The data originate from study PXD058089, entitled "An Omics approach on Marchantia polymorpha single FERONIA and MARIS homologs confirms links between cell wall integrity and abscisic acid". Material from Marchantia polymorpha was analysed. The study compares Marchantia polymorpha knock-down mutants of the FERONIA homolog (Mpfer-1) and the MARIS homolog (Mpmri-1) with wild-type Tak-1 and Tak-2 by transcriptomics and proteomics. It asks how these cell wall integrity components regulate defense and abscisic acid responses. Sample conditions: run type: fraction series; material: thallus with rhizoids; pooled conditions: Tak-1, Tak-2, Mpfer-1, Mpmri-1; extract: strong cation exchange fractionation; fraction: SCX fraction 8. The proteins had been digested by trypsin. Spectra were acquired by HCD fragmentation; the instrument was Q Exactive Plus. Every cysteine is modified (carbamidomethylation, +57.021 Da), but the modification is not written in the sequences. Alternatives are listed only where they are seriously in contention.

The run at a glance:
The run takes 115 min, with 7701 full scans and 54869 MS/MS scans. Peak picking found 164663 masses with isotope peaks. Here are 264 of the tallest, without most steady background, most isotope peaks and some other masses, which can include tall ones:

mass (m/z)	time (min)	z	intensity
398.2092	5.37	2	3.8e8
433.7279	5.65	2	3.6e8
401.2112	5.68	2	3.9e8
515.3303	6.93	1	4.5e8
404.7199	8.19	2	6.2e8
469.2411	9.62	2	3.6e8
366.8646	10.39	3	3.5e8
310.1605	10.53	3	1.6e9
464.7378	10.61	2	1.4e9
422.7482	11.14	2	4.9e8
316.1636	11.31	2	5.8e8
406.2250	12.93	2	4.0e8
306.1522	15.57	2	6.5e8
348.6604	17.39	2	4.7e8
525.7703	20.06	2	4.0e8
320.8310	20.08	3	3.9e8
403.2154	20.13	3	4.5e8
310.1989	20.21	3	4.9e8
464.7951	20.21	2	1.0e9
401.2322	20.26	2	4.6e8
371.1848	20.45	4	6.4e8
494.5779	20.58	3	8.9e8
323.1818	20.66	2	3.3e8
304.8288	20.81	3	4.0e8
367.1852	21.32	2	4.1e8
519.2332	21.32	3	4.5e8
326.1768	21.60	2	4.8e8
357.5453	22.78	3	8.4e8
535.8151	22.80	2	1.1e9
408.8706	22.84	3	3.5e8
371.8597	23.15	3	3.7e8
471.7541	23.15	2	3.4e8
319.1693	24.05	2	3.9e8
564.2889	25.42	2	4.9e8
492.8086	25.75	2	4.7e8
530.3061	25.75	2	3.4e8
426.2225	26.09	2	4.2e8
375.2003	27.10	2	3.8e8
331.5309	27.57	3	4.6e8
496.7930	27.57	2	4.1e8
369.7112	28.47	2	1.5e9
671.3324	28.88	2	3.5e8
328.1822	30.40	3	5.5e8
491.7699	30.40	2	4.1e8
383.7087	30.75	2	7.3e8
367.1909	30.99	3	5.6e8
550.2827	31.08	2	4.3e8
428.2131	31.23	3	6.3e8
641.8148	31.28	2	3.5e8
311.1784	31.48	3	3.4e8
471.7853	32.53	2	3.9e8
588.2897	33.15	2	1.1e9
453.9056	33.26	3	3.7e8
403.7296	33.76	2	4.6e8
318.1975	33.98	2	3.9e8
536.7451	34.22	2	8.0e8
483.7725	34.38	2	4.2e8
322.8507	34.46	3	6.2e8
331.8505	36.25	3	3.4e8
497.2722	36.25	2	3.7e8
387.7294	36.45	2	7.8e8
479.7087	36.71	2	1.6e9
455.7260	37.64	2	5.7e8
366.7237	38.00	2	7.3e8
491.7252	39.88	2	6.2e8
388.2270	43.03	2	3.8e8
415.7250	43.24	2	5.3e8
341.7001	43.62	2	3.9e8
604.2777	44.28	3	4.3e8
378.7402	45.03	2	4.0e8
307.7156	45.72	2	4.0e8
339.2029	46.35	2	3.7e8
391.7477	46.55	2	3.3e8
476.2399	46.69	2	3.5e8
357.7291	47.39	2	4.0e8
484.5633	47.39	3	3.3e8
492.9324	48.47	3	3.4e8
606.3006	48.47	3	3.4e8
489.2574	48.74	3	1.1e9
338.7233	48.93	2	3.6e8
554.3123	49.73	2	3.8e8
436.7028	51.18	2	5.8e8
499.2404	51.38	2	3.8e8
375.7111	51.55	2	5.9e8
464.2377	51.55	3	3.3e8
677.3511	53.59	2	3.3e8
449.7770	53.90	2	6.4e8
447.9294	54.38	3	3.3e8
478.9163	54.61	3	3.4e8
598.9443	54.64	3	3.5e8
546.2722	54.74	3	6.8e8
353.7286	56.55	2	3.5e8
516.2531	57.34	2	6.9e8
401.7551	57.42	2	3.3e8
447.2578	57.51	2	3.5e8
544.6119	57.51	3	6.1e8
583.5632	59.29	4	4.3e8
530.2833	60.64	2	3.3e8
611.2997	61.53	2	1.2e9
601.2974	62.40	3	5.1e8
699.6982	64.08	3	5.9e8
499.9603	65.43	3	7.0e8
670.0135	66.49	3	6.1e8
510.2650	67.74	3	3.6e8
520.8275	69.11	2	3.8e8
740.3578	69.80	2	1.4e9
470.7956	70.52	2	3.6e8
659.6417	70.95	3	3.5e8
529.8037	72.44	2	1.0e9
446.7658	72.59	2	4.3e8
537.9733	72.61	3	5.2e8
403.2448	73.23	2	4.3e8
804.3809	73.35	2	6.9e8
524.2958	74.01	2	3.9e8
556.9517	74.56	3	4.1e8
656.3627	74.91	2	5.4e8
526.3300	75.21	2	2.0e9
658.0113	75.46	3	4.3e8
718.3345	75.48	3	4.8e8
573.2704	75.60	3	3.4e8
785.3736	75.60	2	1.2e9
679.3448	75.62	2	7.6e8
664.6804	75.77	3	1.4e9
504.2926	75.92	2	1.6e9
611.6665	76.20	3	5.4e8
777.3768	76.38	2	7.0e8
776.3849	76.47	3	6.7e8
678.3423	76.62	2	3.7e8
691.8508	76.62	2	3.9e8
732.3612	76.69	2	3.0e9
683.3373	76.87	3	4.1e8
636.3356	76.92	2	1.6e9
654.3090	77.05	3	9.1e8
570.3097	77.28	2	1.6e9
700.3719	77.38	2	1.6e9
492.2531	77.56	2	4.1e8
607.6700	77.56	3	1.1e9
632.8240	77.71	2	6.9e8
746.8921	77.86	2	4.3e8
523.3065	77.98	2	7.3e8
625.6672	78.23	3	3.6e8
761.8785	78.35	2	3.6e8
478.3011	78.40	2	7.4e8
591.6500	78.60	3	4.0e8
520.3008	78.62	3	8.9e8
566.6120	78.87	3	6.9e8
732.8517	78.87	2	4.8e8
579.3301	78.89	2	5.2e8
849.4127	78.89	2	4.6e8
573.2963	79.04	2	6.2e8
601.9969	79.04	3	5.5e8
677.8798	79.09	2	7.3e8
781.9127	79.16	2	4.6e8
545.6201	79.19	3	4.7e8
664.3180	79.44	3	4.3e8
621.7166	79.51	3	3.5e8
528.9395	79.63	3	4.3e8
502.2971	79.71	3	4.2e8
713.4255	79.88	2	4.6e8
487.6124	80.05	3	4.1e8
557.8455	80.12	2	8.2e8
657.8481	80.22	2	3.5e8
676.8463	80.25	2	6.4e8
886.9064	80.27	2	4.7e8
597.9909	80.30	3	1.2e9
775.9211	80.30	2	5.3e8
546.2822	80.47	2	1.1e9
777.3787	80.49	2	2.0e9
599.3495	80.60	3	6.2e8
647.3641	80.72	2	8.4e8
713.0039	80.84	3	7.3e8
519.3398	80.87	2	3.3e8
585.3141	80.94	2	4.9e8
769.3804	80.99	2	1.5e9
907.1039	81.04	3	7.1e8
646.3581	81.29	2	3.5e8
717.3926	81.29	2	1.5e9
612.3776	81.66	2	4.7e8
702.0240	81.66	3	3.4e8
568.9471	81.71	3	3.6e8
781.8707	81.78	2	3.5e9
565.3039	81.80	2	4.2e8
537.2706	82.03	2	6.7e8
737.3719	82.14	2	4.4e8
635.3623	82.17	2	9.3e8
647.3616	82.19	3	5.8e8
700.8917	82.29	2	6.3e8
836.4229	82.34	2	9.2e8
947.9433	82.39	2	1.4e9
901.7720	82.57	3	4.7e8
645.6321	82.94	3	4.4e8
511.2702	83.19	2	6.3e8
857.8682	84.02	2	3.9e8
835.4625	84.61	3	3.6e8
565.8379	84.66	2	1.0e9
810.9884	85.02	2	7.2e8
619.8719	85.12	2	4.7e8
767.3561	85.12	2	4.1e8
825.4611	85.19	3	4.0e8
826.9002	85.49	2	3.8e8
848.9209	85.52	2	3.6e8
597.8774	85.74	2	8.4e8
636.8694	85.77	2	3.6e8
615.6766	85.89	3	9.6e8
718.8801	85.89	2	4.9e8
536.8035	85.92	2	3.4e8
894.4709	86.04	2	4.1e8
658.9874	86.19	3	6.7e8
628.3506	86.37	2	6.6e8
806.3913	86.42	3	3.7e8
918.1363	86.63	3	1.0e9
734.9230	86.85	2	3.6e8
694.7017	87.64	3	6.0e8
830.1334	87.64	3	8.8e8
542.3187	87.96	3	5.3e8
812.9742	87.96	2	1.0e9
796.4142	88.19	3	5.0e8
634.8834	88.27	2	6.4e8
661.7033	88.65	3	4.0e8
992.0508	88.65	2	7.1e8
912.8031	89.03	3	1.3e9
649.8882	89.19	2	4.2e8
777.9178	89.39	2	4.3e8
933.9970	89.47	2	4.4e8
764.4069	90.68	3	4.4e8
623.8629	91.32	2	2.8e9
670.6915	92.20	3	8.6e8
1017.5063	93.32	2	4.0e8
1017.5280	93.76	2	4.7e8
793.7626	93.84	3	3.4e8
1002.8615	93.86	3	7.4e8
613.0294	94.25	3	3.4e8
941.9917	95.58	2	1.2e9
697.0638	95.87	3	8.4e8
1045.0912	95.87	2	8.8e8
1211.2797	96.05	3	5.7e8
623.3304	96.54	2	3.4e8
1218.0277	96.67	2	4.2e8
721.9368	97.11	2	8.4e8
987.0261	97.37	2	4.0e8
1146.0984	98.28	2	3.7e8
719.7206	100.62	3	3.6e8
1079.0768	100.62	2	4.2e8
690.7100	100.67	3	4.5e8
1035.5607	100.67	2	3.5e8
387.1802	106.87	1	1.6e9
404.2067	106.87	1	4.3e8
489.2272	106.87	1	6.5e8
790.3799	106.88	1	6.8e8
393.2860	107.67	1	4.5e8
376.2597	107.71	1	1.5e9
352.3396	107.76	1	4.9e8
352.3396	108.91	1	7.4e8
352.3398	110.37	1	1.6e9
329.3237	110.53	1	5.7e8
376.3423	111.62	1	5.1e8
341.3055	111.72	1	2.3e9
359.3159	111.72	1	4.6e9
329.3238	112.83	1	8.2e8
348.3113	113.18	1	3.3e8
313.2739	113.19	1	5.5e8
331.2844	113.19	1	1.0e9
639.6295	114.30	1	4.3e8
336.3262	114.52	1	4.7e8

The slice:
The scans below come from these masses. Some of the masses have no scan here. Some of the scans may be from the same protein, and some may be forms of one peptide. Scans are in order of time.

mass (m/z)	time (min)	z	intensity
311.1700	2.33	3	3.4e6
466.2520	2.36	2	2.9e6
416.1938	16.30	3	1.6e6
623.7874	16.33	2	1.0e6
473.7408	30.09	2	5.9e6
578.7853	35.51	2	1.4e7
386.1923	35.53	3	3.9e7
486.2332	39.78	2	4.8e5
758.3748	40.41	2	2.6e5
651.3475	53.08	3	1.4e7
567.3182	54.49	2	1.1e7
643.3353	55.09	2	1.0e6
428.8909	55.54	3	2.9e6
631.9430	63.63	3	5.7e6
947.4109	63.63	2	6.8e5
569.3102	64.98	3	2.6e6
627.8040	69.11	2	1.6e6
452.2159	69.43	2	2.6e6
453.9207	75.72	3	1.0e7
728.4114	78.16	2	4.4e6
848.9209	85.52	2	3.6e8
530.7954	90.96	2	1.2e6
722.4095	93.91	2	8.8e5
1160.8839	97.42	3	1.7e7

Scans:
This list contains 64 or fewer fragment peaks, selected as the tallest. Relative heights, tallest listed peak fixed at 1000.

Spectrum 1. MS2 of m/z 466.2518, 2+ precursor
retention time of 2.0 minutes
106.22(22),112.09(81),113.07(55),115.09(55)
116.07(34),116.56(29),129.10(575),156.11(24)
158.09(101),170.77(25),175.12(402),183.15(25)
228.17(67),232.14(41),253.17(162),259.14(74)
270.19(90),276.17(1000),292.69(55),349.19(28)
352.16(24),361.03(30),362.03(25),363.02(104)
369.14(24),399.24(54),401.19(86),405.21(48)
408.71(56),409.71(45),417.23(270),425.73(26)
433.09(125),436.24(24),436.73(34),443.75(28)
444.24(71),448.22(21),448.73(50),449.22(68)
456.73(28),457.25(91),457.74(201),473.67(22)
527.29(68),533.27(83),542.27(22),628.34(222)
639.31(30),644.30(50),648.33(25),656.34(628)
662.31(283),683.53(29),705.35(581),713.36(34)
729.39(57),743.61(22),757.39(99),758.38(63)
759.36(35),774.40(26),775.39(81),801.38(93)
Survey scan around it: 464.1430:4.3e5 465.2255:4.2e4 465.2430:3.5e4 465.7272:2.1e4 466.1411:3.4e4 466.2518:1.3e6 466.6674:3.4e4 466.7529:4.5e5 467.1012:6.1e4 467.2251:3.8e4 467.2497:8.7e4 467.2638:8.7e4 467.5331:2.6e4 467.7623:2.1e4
Best hit: LREQETR
ID confidence: very strong, 99%
Other candidates: none found
Source protein: V-type proton ATPase subunit (AXG93_2834s1090, A0A176WF55)
Matched peaks:
Imm-R-NH3: 112.09
y_1-NH3: 158.09
y_1: 175.12
b_2-NH3: 253.17
y_2-NH3: 259.14
b_2: 270.19
y_2: 276.17
b_3: 399.24
y_6-NH3²⁺: 401.19
y_3: 405.21
y_6²⁺: 409.71
precursor-H2O²⁺: 457.25
precursor-NH3²⁺: 457.74
b_4: 527.29
y_4: 533.27
a_5: 628.34
b_5-NH3: 639.31
y_5-H2O: 644.30
b_5: 656.34
y_5: 662.31
a_6: 729.39
b_6: 757.39
y_6-NH3: 801.38

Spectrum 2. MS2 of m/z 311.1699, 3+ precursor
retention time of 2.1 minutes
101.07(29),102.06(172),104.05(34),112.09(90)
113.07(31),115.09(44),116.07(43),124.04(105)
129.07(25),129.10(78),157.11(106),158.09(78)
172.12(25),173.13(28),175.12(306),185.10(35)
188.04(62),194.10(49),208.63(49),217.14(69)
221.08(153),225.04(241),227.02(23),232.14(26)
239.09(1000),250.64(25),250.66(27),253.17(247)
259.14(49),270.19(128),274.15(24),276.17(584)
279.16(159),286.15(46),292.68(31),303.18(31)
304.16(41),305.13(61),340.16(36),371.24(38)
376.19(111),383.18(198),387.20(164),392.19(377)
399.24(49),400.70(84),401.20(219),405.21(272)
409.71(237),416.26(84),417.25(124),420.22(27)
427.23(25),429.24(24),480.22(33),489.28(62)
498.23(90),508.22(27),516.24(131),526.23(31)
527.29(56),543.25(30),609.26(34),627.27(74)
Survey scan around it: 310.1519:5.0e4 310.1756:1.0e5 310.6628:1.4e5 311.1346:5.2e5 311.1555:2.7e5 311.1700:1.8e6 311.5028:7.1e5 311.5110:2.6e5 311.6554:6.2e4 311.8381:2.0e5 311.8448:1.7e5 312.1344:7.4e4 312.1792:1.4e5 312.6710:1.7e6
Same neutral mass as scan 1, at another charge and at about the same time. Recurring here: that scan's b_2, b_3, b_4, y_1, y_2, y_3 and y_6²⁺.
Best hit: LREQETR
ID confidence: very strong, 99%
Other candidates: none found
Source protein: V-type proton ATPase subunit (AXG93_2834s1090, A0A176WF55)
Matched peaks:
Imm-Q: 101.07
Imm-E: 102.06
Imm-R-NH3: 112.09
y_1-H2O: 157.11
y_1-NH3: 158.09
y_1: 175.12
y_3-H2O²⁺: 194.10
b_2-NH3: 253.17
y_2-NH3: 259.14
b_2: 270.19
y_2: 276.17
a_3: 371.24
y_3-H2O: 387.20
b_3: 399.24
y_6-H2O²⁺: 400.70
y_6-NH3²⁺: 401.20
y_3: 405.21
y_6²⁺: 409.71
y_4-NH3: 516.24
b_4: 527.29
internal REQE: 543.25

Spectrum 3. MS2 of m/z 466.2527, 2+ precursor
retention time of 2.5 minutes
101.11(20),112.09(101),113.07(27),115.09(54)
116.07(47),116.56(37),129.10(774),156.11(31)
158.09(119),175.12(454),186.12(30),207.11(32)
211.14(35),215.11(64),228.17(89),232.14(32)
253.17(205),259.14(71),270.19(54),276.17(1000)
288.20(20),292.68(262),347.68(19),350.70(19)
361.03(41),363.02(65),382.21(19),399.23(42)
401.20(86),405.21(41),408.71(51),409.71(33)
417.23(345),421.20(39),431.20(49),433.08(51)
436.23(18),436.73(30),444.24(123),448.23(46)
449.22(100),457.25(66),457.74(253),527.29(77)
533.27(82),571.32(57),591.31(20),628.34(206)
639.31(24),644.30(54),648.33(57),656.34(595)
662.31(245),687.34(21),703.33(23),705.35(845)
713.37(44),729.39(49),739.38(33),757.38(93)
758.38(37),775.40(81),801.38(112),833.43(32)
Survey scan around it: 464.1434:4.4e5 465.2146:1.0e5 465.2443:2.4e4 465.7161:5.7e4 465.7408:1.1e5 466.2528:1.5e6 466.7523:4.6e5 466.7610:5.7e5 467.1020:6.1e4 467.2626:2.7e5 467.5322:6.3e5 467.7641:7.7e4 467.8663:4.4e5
The same precursor as scan 1. The peaks in common include scan 1's b_5, b_6, y_1, y_2, y_3, y_4, y_5 and y_6²⁺.
Best hit: LREQETR
ID confidence: very strong, 99%
Other candidates: none found
Source protein: V-type proton ATPase subunit (AXG93_2834s1090, A0A176WF55)
Matched peaks:
Imm-R-NH3: 112.09
y_1-NH3: 158.09
y_1: 175.12
b_2-NH3: 253.17
y_2-NH3: 259.14
b_2: 270.19
y_2: 276.17
b_3-NH3: 382.21
b_3: 399.23
y_6-NH3²⁺: 401.20
y_3: 405.21
y_6²⁺: 409.71
precursor-H2O²⁺: 457.25
precursor-NH3²⁺: 457.74
b_4: 527.29
y_4: 533.27
a_5: 628.34
b_5-NH3: 639.31
y_5-H2O: 644.30
b_5: 656.34
y_5: 662.31
a_6: 729.39
b_6-H2O: 739.38
b_6: 757.38
y_6-NH3: 801.38

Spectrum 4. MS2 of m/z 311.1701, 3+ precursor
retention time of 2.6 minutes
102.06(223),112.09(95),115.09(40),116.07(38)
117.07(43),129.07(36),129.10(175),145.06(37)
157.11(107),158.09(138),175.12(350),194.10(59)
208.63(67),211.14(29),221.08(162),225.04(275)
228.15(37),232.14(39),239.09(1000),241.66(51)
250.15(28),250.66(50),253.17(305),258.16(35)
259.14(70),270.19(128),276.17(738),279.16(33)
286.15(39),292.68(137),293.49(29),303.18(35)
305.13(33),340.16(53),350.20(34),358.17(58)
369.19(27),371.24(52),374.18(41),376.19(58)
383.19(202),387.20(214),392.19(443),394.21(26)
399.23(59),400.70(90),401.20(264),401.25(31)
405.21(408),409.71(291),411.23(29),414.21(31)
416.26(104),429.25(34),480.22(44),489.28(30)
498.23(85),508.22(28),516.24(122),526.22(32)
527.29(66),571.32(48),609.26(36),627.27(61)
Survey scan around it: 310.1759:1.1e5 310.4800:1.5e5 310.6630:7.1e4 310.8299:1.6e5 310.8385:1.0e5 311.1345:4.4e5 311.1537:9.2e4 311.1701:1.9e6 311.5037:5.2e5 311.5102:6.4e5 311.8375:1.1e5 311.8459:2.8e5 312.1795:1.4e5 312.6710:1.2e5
Same neutral mass as scan 1, in a different charge state. The peaks in common include scan 1's b_2, b_3, b_4, y_1, y_2, y_3 and y_6²⁺.
Best hit: LREQETR
ID confidence: very strong, 99%
Other candidates: none found
Source protein: V-type proton ATPase subunit (AXG93_2834s1090, A0A176WF55)
Matched peaks:
Imm-E: 102.06
Imm-R-NH3: 112.09
y_1-H2O: 157.11
y_1-NH3: 158.09
y_1: 175.12
y_3-H2O²⁺: 194.10
b_2-NH3: 253.17
y_2-H2O: 258.16
y_2-NH3: 259.14
b_2: 270.19
y_2: 276.17
internal RE: 286.15
a_3: 371.24
y_3-H2O: 387.20
b_3: 399.23
y_6-H2O²⁺: 400.70
y_6-NH3²⁺: 401.20
y_3: 405.21
y_6²⁺: 409.71
internal REQ: 414.21
y_4-NH3: 516.24
b_4: 527.29

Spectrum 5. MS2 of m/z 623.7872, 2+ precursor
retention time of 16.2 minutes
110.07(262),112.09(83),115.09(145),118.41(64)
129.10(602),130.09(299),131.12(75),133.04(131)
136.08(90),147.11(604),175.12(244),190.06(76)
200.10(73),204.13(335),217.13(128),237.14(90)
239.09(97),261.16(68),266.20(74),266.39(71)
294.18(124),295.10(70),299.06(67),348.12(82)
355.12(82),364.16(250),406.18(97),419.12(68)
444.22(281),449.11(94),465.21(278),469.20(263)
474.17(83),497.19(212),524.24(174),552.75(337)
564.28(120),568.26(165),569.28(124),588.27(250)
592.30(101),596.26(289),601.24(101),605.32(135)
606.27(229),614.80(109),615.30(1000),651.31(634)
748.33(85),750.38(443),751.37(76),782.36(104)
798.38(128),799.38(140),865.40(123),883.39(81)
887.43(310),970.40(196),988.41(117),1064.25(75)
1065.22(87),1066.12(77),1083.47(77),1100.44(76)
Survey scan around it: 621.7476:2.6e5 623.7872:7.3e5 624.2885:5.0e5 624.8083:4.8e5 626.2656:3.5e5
Best hit: AAGCHVSVTCGK
ID confidence: very strong, 99%
Other candidates: none found
Source protein: Enoyl reductase (ER) domain-containing protein (Mp_3g19030, A0AAF6B2E1)
Matched peaks:
Imm-H: 110.07
a_2: 115.09
y_1-H2O: 129.10
y_1-NH3: 130.09
Imm-C(cam): 133.04
y_1: 147.11
b_3: 200.10
y_2: 204.13
internal HV: 237.14
internal GCH: 355.12
y_3: 364.16
y_8²⁺: 444.22
y_4: 465.21
a_5: 469.20
b_5: 497.19
y_9²⁺: 524.24
y_10²⁺: 552.75
y_5: 564.28
a_6: 568.26
y_11²⁺: 588.27
b_6: 596.26
y_6: 651.31
y_7: 750.38
b_8: 782.36
b_9-H2O: 865.40
b_9: 883.39
y_8: 887.43
b_11: 1100.44

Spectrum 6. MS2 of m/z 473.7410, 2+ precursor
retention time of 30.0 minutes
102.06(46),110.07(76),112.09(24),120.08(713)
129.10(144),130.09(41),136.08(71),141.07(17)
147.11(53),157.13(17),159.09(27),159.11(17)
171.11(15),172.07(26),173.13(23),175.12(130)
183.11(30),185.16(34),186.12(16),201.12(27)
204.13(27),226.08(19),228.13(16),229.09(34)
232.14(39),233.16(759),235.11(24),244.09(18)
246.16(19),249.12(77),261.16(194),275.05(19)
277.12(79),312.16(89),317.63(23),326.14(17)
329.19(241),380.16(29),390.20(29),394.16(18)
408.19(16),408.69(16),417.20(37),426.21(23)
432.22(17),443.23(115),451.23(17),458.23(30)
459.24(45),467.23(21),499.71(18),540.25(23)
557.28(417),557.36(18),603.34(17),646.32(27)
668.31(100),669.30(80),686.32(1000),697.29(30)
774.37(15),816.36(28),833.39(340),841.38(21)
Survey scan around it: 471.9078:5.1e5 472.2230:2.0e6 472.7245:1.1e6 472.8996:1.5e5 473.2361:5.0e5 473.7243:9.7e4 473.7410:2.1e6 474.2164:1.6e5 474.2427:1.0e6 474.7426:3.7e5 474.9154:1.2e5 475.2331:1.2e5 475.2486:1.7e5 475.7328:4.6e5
Best hit: LFENNPGR
ID confidence: very strong, 99%
Other candidates: none found
Source protein: Pre-mRNA-splicing factor SYF1 (AXG93_2036s1020, A0A176VVV3)
Matched peaks:
Imm-E: 102.06
Imm-R-NH3: 112.09
Imm-F: 120.08
y_1: 175.12
internal EN-H2O: 226.08
internal NN: 229.09
y_2: 232.14
a_2: 233.16
internal EN: 244.09
internal FE-CO: 249.12
b_2: 261.16
internal FE: 277.12
y_3-NH3: 312.16
internal NNP: 326.14
y_3: 329.19
b_3: 390.20
y_7-H2O²⁺: 408.19
y_7-NH3²⁺: 408.69
y_7²⁺: 417.20
y_4-NH3: 426.21
y_4: 443.23
y_5-NH3: 540.25
y_5: 557.28
y_6-H2O: 668.31
y_6-NH3: 669.30
y_6: 686.32
y_7-NH3: 816.36
y_7: 833.39

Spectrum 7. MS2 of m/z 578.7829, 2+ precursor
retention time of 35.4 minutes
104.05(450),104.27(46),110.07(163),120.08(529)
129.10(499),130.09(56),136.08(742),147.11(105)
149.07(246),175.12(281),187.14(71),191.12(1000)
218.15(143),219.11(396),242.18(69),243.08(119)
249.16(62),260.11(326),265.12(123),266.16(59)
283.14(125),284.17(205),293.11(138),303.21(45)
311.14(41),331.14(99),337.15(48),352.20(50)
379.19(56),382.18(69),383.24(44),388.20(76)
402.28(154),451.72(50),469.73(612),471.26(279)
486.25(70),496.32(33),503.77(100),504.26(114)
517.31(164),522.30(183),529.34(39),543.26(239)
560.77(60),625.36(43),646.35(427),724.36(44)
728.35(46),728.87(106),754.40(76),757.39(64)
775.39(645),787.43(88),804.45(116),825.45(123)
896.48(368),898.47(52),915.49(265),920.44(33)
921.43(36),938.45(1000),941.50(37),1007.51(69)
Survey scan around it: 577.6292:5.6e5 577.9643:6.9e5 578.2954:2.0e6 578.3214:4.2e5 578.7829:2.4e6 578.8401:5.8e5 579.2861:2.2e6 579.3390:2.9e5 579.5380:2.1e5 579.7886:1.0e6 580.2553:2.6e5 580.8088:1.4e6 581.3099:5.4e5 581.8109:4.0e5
Best hit: AFYEEDVKR
ID confidence: very strong, 99%
Other candidates: none found
Source protein: V-type proton ATPase subunit (AXG93_2834s1090, A0A176WF55)
Matched peaks:
Imm-F: 120.08
Imm-Y: 136.08
y_1: 175.12
a_2: 191.12
b_2: 219.11
internal YE-CO: 265.12
internal FY-CO: 283.14
internal YE: 293.11
y_2: 303.21
internal FY: 311.14
y_6-H2O²⁺: 379.19
b_3: 382.18
y_6²⁺: 388.20
y_3: 402.28
y_7²⁺: 469.73
y_4: 517.31
y_8²⁺: 543.26
y_5: 646.35
y_6-H2O: 757.39
y_6: 775.39
y_7-H2O: 920.44
y_7-NH3: 921.43
y_7: 938.45
Probable second peptide in the scan: MQAAEELVHK (2+), giving y_1 147.11, b_2 260.11, y_2 284.17, b_3 331.14, y_3 383.24, y_4 496.32, y_5 625.36, y_6 754.40, y_7 825.45, y_8 896.48

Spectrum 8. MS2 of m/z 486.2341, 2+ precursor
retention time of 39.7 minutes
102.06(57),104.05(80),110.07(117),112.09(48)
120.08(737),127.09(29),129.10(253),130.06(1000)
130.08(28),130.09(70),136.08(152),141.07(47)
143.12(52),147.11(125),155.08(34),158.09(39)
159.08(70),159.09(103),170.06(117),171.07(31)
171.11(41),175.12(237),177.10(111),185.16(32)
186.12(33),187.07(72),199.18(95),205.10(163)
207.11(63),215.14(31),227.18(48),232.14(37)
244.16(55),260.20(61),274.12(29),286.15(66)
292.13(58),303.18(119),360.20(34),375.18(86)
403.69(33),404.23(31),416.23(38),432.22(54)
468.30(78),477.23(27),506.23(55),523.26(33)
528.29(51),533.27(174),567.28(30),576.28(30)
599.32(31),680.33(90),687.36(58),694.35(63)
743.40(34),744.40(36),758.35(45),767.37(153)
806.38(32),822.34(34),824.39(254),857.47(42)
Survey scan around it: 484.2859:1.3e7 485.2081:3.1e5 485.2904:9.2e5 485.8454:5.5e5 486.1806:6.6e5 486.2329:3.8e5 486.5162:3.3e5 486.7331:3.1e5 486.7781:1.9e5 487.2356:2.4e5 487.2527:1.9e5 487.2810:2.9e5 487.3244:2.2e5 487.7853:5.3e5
Best hit: FGSFTEQR
ID confidence: very strong, 99%
Other candidates: none found
Source protein: Malectin-like domain-containing protein (AXG93_1630s1260, A0A176VSB2)
Matched peaks:
Imm-E: 102.06
Imm-R-NH3: 112.09
Imm-F: 120.08
y_1-NH3: 158.09
y_1: 175.12
a_2: 177.10
b_2: 205.10
b_3-H2O: 274.12
y_2-NH3: 286.15
b_3: 292.13
y_2: 303.18
y_6-H2O²⁺: 375.18
y_7-H2O²⁺: 403.69
y_3: 432.22
precursor-H2O²⁺: 477.23
y_4: 533.27
y_5: 680.33
y_6: 767.37
y_7-H2O: 806.38
y_7: 824.39

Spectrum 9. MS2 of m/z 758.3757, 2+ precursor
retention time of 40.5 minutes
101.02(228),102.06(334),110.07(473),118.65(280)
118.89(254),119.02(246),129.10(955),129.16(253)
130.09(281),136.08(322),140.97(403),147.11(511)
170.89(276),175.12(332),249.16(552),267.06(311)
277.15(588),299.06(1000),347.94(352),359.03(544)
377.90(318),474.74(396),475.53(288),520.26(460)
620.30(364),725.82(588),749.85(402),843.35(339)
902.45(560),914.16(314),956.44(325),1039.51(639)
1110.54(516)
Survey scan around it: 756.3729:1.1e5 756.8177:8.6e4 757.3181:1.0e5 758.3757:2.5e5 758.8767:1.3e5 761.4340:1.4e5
Best hit: LYEAHNDIVNAEK
ID confidence: very strong, 99%
Other candidates: none found
Source protein: Pre-mRNA-splicing factor SYF1 (AXG93_2036s1020, A0A176VVV3)
Matched peaks:
Imm-E: 102.06
Imm-H: 110.07
y_1-H2O: 129.10
y_1-NH3: 130.09
Imm-Y: 136.08
y_1: 147.11
a_2: 249.16
b_2: 277.15
y_9²⁺: 520.26
y_11²⁺: 620.30
precursor-NH3²⁺: 749.85
b_7: 843.35
y_8: 902.45
b_8: 956.44
y_9: 1039.51
y_10: 1110.54

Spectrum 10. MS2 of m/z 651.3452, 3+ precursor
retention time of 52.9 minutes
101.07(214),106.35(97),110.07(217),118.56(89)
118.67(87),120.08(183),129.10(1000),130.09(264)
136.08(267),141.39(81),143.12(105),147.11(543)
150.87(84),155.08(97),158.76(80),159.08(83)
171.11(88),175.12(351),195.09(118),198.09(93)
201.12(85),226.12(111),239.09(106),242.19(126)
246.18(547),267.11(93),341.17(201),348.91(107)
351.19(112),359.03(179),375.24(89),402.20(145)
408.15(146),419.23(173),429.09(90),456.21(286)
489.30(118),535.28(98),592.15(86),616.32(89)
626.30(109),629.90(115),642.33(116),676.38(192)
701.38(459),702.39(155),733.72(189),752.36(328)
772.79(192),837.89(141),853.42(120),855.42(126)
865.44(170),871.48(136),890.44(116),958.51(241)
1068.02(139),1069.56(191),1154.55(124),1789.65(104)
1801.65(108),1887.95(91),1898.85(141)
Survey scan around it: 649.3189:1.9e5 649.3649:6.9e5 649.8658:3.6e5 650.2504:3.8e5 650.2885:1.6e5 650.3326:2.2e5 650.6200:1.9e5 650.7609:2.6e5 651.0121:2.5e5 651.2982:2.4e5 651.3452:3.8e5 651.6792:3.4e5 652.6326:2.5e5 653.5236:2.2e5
Best hit: KIYEM(+15.99)AIQSGLPDKDVK as its M+1 isotope
ID confidence: very strong, 99%
Other candidates: none found
Source protein: Pre-mRNA-splicing factor SYF1 (AXG93_2036s1020, A0A176VVV3)
Matched peaks:
Imm-Q: 101.07
y_1-H2O: 129.10
y_1-NH3: 130.09
Imm-Y: 136.08
y_1: 147.11
b_2: 242.19
y_2: 246.18
b_5²⁺: 341.17
y_6²⁺: 351.19
internal PDKD: 456.21
y_4: 489.30
y_10-NH3²⁺: 535.28
y_6: 701.38
b_6: 752.36
b_15²⁺: 853.42
y_15²⁺: 855.42
b_7: 865.44
y_8: 871.48
y_9: 958.51
y_10-NH3: 1069.56

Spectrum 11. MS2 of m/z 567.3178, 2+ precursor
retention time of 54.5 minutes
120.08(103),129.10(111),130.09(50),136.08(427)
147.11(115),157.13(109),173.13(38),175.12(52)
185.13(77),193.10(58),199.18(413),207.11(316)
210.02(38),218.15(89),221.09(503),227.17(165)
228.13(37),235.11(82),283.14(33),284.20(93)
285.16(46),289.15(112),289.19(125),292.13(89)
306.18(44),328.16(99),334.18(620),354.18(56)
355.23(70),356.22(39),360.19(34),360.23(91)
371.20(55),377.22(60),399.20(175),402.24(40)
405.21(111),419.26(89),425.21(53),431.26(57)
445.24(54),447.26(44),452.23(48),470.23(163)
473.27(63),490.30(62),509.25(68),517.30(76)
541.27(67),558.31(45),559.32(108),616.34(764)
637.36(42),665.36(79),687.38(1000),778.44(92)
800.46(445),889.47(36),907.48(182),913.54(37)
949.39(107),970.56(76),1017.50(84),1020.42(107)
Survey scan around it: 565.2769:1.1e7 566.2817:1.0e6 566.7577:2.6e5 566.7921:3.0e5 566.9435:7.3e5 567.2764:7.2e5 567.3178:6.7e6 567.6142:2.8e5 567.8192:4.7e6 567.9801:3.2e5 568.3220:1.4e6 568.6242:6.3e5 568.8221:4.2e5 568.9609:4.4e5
Best hit: YGLLAGGAAAAAK
ID confidence: very strong, 99%
Other candidates: none found
Source protein: Enoyl reductase (ER) domain-containing protein (Mp_3g19030, A0AAF6B2E1)
Matched peaks:
y_1-H2O: 129.10
y_1-NH3: 130.09
Imm-Y: 136.08
y_1: 147.11
internal LA-CO: 157.13
internal LA: 185.13
a_2: 193.10
internal LL-CO: 199.18
y_2: 218.15
b_2: 221.09
internal LL: 227.17
internal GLL: 284.20
internal AAAA: 285.16
y_3: 289.19
a_3: 306.18
b_3: 334.18
internal GLLA: 355.23
a_4: 419.26
y_5: 431.26
b_4: 447.26
precursor-H2O²⁺: 558.31
y_7: 559.32
y_8: 616.34
y_9: 687.38
y_10: 800.46
y_11: 913.54
y_12: 970.56

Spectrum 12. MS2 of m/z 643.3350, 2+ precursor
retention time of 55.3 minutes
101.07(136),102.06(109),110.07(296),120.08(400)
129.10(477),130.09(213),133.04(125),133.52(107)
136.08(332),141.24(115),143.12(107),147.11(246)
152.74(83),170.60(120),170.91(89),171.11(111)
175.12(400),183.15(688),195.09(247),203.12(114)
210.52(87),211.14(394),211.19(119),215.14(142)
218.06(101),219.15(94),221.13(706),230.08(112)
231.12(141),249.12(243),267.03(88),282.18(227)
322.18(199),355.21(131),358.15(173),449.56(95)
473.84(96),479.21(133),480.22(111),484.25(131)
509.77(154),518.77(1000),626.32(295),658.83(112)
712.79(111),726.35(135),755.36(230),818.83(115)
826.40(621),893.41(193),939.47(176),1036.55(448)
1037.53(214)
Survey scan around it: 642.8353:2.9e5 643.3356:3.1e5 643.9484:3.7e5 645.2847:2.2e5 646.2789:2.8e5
Best hit: TFPLAEAAEAHK as its M+1 isotope
ID confidence: very strong, 99%
Other candidates: none found
Source protein: Enoyl reductase (ER) domain-containing protein (Mp_3g19030, A0AAF6B2E1)
Matched peaks:
Imm-E: 102.06
Imm-H: 110.07
Imm-F: 120.08
y_1-H2O: 129.10
y_1-NH3: 130.09
y_1: 147.11
internal PL-CO: 183.15
internal PL: 211.14
a_2: 221.13
b_2-H2O: 231.12
b_2: 249.12
internal PLA: 282.18
y_3: 355.21
y_4: 484.25
y_10-H2O²⁺: 509.77
y_10²⁺: 518.77
y_6: 626.32
y_7: 755.36
y_8: 826.40
y_9: 939.47
y_10: 1036.55

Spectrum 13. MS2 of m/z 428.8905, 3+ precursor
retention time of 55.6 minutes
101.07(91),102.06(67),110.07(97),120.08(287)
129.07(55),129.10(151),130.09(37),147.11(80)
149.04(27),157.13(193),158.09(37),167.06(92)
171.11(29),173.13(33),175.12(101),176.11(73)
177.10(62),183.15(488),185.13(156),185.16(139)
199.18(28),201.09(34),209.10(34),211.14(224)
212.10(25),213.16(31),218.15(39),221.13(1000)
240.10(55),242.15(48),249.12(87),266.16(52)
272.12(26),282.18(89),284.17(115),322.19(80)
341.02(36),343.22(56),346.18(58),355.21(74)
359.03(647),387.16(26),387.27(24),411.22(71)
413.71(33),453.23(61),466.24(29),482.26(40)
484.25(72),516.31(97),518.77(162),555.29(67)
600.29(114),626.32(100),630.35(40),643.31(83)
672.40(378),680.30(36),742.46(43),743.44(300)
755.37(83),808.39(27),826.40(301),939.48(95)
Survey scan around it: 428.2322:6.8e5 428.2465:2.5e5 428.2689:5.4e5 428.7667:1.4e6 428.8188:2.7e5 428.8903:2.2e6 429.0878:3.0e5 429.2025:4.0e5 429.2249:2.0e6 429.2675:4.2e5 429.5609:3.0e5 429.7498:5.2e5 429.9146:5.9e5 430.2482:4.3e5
Best hit: TFPLAEAAEAHK
ID confidence: very strong, 99%
Other candidates: none found
Source protein: Enoyl reductase (ER) domain-containing protein (Mp_3g19030, A0AAF6B2E1)
Matched peaks:
Imm-E: 102.06
Imm-H: 110.07
Imm-F: 120.08
y_1-H2O: 129.10
y_1-NH3: 130.09
y_1: 147.11
a_2: 221.13
b_2: 249.12
y_2-H2O: 266.16
internal AEA: 272.12
internal PLA: 282.18
y_2: 284.17
y_10³⁺: 346.18
y_3: 355.21
internal PLAE: 411.22
y_8²⁺: 413.71
y_4-H2O: 466.24
y_4: 484.25
y_10²⁺: 518.77
y_5: 555.29
y_6: 626.32
y_7: 755.37
y_8-H2O: 808.39
y_8: 826.40
y_9: 939.48
Probable second peptide in the scan: IAGVEVLR (2+), giving y_1 175.12, b_2 185.13, b_3 242.15, y_3 387.27, y_4 516.31, y_6 672.40, y_7 743.44

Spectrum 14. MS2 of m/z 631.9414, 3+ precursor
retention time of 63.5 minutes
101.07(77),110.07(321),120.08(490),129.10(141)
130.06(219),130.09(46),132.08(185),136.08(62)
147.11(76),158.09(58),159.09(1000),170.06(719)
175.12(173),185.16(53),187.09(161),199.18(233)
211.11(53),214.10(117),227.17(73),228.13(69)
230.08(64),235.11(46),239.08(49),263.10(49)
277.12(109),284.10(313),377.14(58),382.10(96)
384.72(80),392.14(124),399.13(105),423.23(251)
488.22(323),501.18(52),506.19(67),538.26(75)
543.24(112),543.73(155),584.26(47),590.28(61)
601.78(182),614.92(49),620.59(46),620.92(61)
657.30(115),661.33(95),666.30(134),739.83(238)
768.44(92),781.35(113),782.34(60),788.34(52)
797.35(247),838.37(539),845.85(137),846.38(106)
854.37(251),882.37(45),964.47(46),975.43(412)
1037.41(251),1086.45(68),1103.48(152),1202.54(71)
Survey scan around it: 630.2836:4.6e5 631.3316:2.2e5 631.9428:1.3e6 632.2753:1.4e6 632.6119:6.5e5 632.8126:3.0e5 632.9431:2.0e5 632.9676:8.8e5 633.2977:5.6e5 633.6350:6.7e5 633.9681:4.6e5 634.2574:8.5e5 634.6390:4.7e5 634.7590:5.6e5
Best hit: WNDFEVQHGNEDTFR
ID confidence: very strong, 99%
Other candidates: none found
Source protein: Pre-mRNA-splicing factor SYF1 (AXG93_2036s1020, A0A176VVV3)
Matched peaks:
Imm-Q: 101.07
Imm-H: 110.07
Imm-F: 120.08
y_1-NH3: 158.09
Imm-W: 159.09
y_1: 175.12
internal VQ: 228.13
internal ND: 230.08
internal DF-CO: 235.11
internal DF: 263.10
internal FE: 277.12
b_2-NH3: 284.10
internal NDF: 377.14
internal DFE: 392.14
b_3-NH3: 399.13
y_3: 423.23
y_8²⁺: 488.22
internal NDFE: 506.19
y_4: 538.26
y_9-H2O²⁺: 543.24
y_9-NH3²⁺: 543.73
y_10²⁺: 601.78
y_11-H2O²⁺: 657.30
y_11²⁺: 666.30
y_12²⁺: 739.83
y_6: 781.35
y_13-H2O²⁺: 788.34
y_13²⁺: 797.35
y_7: 838.37
y_14-NH3²⁺: 845.85
y_14²⁺: 854.37
y_8: 975.43
y_9-NH3: 1086.45
y_9: 1103.48
y_10: 1202.54

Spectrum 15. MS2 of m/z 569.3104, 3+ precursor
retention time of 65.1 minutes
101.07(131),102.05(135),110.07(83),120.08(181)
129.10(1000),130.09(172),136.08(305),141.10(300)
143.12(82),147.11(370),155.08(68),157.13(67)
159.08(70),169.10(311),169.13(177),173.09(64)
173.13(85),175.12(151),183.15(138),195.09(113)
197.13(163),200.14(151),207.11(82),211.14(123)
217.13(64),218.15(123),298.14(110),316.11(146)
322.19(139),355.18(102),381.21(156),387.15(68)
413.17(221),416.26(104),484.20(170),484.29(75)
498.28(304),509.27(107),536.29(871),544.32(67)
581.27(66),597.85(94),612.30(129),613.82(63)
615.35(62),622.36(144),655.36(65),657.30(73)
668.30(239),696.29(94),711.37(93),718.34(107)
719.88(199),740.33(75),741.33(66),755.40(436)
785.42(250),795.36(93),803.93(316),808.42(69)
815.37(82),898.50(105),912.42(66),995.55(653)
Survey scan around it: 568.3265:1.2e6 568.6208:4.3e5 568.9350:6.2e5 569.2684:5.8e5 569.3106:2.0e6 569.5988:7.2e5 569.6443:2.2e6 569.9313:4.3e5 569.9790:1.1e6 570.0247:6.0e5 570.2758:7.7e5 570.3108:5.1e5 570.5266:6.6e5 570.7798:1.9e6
Best hit: VPAEDAKPLYLQYAK
ID confidence: very strong, 99%
Other candidates: none found
Source protein: Pre-mRNA-splicing factor SYF1 (AXG93_2036s1020, A0A176VVV3)
Matched peaks:
Imm-Q: 101.07
Imm-E: 102.05
y_1-H2O: 129.10
y_1-NH3: 130.09
Imm-Y: 136.08
y_1: 147.11
a_2: 169.13
b_2: 197.13
y_2-H2O: 200.14
y_2: 218.15
internal PAE: 298.14
internal AED: 316.11
y_3: 381.21
internal AEDA: 387.15
internal PAED: 413.17
internal PAEDA: 484.20
y_8²⁺: 498.28
y_4: 509.27
y_14³⁺: 536.29
y_10²⁺: 597.85
internal PAEDAK: 612.30
internal PLYLQ: 615.35
y_5: 622.36
y_11²⁺: 655.36
b_7: 711.37
y_12²⁺: 719.88
y_13²⁺: 755.40
y_6: 785.42
y_14²⁺: 803.93
b_8: 808.42
y_7: 898.50
y_8: 995.55

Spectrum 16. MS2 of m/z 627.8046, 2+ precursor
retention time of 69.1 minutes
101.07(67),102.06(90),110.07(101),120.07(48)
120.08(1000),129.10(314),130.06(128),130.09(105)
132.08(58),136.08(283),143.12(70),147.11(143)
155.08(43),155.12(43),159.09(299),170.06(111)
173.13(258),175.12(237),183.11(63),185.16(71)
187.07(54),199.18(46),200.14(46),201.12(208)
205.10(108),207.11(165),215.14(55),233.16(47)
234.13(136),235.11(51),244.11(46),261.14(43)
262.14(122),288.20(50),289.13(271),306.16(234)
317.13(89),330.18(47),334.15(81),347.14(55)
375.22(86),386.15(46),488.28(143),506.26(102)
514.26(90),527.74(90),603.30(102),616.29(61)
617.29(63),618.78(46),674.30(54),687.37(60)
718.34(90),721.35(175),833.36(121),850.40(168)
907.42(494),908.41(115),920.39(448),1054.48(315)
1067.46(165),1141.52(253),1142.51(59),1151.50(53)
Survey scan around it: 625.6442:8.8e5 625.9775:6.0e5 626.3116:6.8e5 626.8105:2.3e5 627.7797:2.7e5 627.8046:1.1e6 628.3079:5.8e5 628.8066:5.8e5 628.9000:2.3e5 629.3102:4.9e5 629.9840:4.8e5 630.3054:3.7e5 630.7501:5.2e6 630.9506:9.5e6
Best hit: LSFGESQMLDK
ID confidence: very strong, 99%
Other candidates: none found
Source protein: V-type proton ATPase subunit (AXG93_2834s1090, A0A176WF55)
Matched peaks:
Imm-Q: 101.07
Imm-E: 102.06
Imm-F: 120.08
y_1-H2O: 129.10
y_1-NH3: 130.09
y_1: 147.11
a_2: 173.13
b_2-H2O: 183.11
internal GE: 187.07
b_2: 201.12
internal FG: 205.10
internal SF-CO: 207.11
internal SF: 235.11
y_2: 262.14
b_3-H2O: 330.18
internal SQM: 347.14
y_3: 375.22
y_4: 506.26
y_9²⁺: 527.74
y_5-NH3: 617.29
y_6: 721.35
y_7-NH3: 833.36
y_7: 850.40
y_8: 907.42
y_9: 1054.48
y_10: 1141.52

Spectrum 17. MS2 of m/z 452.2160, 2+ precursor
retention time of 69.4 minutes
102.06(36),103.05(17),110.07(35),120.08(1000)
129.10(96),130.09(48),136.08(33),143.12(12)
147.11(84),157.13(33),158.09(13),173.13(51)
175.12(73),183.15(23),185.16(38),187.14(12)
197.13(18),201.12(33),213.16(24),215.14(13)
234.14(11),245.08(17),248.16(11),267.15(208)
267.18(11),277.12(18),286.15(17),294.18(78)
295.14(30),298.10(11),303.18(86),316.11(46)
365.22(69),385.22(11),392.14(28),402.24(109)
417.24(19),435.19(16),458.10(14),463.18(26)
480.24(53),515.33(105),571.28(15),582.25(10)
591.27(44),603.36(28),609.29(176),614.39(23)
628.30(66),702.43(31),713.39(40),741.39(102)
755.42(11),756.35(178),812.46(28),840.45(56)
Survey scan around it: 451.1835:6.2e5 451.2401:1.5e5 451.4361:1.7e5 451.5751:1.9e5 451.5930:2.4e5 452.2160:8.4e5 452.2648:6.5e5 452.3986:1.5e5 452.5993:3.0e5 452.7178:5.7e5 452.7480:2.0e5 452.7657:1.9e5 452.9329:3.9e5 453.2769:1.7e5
Best hit: FFEDAFK
ID confidence: very strong, 99%
Other candidates: none found
Source protein: Pre-mRNA-splicing factor SYF1 (AXG93_2036s1020, A0A176VVV3)
Matched peaks:
Imm-E: 102.06
Imm-F: 120.08
y_1-H2O: 129.10
y_1-NH3: 130.09
y_1: 147.11
internal ED: 245.08
a_2: 267.15
internal FE: 277.12
y_2: 294.18
b_2: 295.14
internal EDA-H2O: 298.10
internal EDA: 316.11
y_3: 365.22
internal FED: 392.14
internal FEDA: 463.18
y_4: 480.24
y_5-H2O: 591.27
y_5: 609.29
y_6: 756.35

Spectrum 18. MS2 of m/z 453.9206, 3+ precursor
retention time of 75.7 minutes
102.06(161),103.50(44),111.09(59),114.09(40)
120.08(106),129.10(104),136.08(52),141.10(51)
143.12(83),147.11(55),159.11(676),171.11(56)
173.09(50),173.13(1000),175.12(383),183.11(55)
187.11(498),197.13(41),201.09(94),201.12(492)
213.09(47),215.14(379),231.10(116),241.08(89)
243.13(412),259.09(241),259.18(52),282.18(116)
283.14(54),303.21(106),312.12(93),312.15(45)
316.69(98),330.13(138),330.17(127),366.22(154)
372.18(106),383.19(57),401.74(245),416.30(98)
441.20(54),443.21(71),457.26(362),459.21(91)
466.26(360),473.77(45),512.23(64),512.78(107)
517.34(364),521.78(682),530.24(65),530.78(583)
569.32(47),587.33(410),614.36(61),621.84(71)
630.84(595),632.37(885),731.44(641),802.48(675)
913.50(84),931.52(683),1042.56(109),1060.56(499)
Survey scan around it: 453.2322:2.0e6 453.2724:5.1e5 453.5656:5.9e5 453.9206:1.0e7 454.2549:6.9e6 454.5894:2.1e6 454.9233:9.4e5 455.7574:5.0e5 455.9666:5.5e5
Best hit: VSLEEAVDTLKR
ID confidence: very strong, 99%
Other candidates: none found
Source protein: Pre-mRNA-splicing factor SYF1 (AXG93_2036s1020, A0A176VVV3)
Matched peaks:
Imm-E: 102.06
internal AV-CO: 143.12
a_2: 159.11
internal AV: 171.11
internal EA-CO: 173.09
internal SL-CO: 173.13
y_1: 175.12
internal SL-H2O: 183.11
b_2: 187.11
internal TL-H2O: 197.13
internal EA: 201.09
internal SL: 201.12
internal TL: 215.14
internal EE-CO: 231.10
internal EE-H2O: 241.08
internal LE: 243.13
internal EE: 259.09
y_4²⁺: 259.18
b_3-H2O: 282.18
y_2: 303.21
internal EEA-H2O: 312.12
internal SLE-H2O: 312.15
y_5²⁺: 316.69
internal EEA: 330.13
internal SLE: 330.17
y_6²⁺: 366.22
internal LEE: 372.18
y_7²⁺: 401.74
y_3: 416.30
internal LEEA: 443.21
y_8-H2O²⁺: 457.26
internal SLEE: 459.21
y_8²⁺: 466.26
y_4: 517.34
y_9-H2O²⁺: 521.78
y_9²⁺: 530.78
y_10²⁺: 587.33
y_5-H2O: 614.36
y_11-H2O²⁺: 621.84
y_11²⁺: 630.84
y_5: 632.37
y_6: 731.44
y_7: 802.48
y_8-H2O: 913.50
y_8: 931.52
y_9-H2O: 1042.56
y_9: 1060.56

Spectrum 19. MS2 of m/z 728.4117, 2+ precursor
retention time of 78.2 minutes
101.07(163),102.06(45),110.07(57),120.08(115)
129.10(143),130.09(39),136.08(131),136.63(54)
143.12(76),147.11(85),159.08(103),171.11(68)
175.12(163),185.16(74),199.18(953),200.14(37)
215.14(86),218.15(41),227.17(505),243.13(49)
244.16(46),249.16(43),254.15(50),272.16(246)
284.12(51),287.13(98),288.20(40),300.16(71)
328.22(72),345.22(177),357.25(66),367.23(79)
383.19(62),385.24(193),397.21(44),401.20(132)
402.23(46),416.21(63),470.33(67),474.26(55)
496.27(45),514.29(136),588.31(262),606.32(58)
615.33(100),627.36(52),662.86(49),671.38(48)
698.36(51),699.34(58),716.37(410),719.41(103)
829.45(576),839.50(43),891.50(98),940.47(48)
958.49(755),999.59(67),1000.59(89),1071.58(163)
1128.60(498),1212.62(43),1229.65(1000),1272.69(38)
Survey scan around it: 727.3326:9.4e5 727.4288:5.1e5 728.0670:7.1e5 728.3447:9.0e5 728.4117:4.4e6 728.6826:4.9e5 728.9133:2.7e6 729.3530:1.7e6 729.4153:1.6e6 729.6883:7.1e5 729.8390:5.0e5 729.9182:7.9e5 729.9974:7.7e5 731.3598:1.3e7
Best hit: LITGLELQNEGLR
ID confidence: very strong, 99%
Other candidates: none found
Source protein: Malectin-like domain-containing protein (AXG93_1630s1260, A0A176VSB2)
Matched peaks:
Imm-Q: 101.07
Imm-E: 102.06
internal GL-CO: 143.12
internal TG: 159.08
internal GL: 171.11
y_1: 175.12
a_2: 199.18
internal IT: 215.14
b_2: 227.17
internal LE: 243.13
internal ITG-H2O: 254.15
internal ITG: 272.16
y_2: 288.20
internal GLE: 300.16
b_3: 328.22
y_3: 345.22
a_4: 357.25
b_4-H2O: 367.23
b_4: 385.24
internal TGLE: 401.20
y_4: 474.26
y_5: 588.31
y_11-H2O²⁺: 606.32
y_11²⁺: 615.33
b_6: 627.36
y_12-H2O²⁺: 662.86
y_6-H2O: 698.36
y_6-NH3: 699.34
y_6: 716.37
precursor-H2O²⁺: 719.41
y_7: 829.45
y_8: 958.49
y_9: 1071.58
y_10: 1128.60
y_11-NH3: 1212.62
y_11: 1229.65

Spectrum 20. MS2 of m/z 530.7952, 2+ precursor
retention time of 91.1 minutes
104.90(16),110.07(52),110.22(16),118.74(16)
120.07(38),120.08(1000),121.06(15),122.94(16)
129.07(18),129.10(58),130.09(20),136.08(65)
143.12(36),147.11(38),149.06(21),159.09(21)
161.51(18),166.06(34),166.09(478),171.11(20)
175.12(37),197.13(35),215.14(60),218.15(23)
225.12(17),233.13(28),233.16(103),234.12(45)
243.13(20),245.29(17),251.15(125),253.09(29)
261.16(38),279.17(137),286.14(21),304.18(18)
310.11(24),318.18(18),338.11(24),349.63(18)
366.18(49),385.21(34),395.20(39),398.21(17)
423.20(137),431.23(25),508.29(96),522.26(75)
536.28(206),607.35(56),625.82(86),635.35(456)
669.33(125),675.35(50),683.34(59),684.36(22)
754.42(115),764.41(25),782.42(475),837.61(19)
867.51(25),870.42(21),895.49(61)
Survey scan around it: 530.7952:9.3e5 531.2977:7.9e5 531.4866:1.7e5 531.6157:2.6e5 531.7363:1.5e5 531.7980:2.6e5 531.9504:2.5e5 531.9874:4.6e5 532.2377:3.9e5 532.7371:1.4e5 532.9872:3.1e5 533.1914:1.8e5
Best hit: IHDGIVFIF
ID confidence: very strong, 99%
Other candidates: none found
Source protein: V-type proton ATPase subunit (AXG93_2834s1090, A0A176WF55)
Matched peaks:
Imm-H: 110.07
Imm-F: 120.08
internal GI-CO: 143.12
y_1: 166.09
internal GI: 171.11
b_2: 251.15
internal HD: 253.09
y_2-H2O: 261.16
y_2: 279.17
internal DGI: 286.14
internal HDG: 310.11
b_6²⁺: 318.18
b_3: 366.18
internal DGIV: 385.21
a_4: 395.20
b_4: 423.20
a_5: 508.29
b_5: 536.28
a_6: 607.35
b_6: 635.35
a_7: 754.42
b_7: 782.42

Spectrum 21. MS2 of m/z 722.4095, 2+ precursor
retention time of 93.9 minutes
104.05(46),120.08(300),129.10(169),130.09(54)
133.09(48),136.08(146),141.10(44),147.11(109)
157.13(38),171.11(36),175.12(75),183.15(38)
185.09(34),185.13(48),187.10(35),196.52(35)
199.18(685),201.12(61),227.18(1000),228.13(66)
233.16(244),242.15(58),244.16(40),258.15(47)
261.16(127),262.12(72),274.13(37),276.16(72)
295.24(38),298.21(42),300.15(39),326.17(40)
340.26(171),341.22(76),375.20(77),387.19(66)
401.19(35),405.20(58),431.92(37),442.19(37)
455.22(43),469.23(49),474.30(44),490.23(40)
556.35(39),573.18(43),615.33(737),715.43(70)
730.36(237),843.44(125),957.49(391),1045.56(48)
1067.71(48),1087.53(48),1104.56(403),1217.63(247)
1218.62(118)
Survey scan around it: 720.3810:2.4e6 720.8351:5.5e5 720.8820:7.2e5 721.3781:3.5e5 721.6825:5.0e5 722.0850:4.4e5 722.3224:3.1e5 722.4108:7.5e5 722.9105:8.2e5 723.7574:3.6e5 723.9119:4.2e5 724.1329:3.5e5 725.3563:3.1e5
Best hit: LLLFNIDPLEEK
ID confidence: very strong, 99%
Other candidates: none found
Source protein: Uncharacterized protein (AXG93_3437s1190, A0A176VZ55)
Matched peaks:
Imm-F: 120.08
y_1-H2O: 129.10
y_1-NH3: 130.09
y_1: 147.11
a_2: 199.18
b_2: 227.18
internal NI: 228.13
internal LF-CO: 233.16
y_2-H2O: 258.15
internal LF: 261.16
internal FN: 262.12
y_2: 276.16
b_3: 340.26
internal LFN: 375.20
y_3-H2O: 387.19
y_3: 405.20
internal PLEE: 469.23
internal FNID: 490.23
y_5: 615.33
y_6: 730.36
y_7: 843.44
y_8: 957.49
y_9-NH3: 1087.53
y_9: 1104.56
y_10: 1217.63

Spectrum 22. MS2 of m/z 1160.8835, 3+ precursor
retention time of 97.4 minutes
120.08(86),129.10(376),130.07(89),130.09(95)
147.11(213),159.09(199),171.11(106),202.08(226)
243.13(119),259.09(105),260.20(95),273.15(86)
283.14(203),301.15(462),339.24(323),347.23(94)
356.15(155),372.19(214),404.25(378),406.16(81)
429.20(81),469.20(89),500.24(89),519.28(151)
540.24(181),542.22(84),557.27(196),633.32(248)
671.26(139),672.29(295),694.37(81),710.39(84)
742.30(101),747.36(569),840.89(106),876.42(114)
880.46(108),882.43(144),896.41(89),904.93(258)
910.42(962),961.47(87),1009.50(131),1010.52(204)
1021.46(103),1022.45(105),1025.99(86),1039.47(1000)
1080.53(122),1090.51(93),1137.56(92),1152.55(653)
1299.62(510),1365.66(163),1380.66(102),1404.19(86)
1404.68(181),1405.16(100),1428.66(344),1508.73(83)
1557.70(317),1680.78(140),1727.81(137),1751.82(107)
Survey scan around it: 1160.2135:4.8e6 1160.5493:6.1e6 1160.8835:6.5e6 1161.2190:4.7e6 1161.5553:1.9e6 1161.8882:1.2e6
Best hit: none found

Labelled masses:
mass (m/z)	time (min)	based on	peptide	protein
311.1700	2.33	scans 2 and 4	LREQETR	V-type proton ATPase subunit (A0A176WF55)
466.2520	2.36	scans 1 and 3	LREQETR	V-type proton ATPase subunit (A0A176WF55)
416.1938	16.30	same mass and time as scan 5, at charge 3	AAGCHVSVTCGK	Enoyl reductase (ER) domain-containing protein (A0AAF6B2E1)
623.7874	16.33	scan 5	AAGCHVSVTCGK	Enoyl reductase (ER) domain-containing protein (A0AAF6B2E1)
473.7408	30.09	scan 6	LFENNPGR	Pre-mRNA-splicing factor SYF1 (A0A176VVV3)
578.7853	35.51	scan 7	AFYEEDVKR	V-type proton ATPase subunit (A0A176WF55)
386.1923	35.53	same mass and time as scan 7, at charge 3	AFYEEDVKR	V-type proton ATPase subunit (A0A176WF55)
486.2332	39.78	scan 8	FGSFTEQR	Malectin-like domain-containing protein (A0A176VSB2)
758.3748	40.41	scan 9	LYEAHNDIVNAEK	Pre-mRNA-splicing factor SYF1 (A0A176VVV3)
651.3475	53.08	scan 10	KIYEM(+15.99)AIQSGLPDKDVK as its M+1 isotope	Pre-mRNA-splicing factor SYF1 (A0A176VVV3)
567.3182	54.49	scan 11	YGLLAGGAAAAAK	Enoyl reductase (ER) domain-containing protein (A0AAF6B2E1)
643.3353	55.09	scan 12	TFPLAEAAEAHK as its M+1 isotope	Enoyl reductase (ER) domain-containing protein (A0AAF6B2E1)
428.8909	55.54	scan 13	TFPLAEAAEAHK	Enoyl reductase (ER) domain-containing protein (A0AAF6B2E1)
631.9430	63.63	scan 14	WNDFEVQHGNEDTFR	Pre-mRNA-splicing factor SYF1 (A0A176VVV3)
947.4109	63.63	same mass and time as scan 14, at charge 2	WNDFEVQHGNEDTFR	Pre-mRNA-splicing factor SYF1 (A0A176VVV3)
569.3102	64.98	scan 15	VPAEDAKPLYLQYAK	Pre-mRNA-splicing factor SYF1 (A0A176VVV3)
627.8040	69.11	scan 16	LSFGESQMLDK	V-type proton ATPase subunit (A0A176WF55)
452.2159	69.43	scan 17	FFEDAFK	Pre-mRNA-splicing factor SYF1 (A0A176VVV3)
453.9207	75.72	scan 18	VSLEEAVDTLKR	Pre-mRNA-splicing factor SYF1 (A0A176VVV3)
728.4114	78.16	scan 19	LITGLELQNEGLR	Malectin-like domain-containing protein (A0A176VSB2)
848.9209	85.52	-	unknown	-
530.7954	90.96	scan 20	IHDGIVFIF	V-type proton ATPase subunit (A0A176WF55)
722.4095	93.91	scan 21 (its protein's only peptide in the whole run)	LLLFNIDPLEEK	Uncharacterized protein (A0A176VZ55) (rests on one peptide)
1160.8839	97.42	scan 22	unknown	-

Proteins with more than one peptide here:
- Scans 1, 2, 3, 4, 7, 16 and 20: 4 peptides of V-type proton ATPase subunit (AXG93_2834s1090, A0A176WF55). These scans cover residues 281-300, 320-326 and 343-351 of its 351 residues.
- Scans 5, 11, 12 and 13: 3 peptides of Enoyl reductase (ER) domain-containing protein (Mp_3g19030, A0AAF6B2E1). These scans cover residues 198-209, 279-291 and 338-349 of its 365 residues.
- Scans 6, 9, 10, 14, 15, 17 and 18: 7 peptides of Pre-mRNA-splicing factor SYF1 (AXG93_2036s1020, A0A176VVV3). These scans cover residues 399-406, 437-449, 569-575, 623-637, 686-702, 744-758 and 790-801 of its 920 residues.
- Scans 8 and 19: 2 peptides of Malectin-like domain-containing protein (AXG93_1630s1260, A0A176VSB2). These scans cover residues 487-499 and 674-681 of its 696 residues.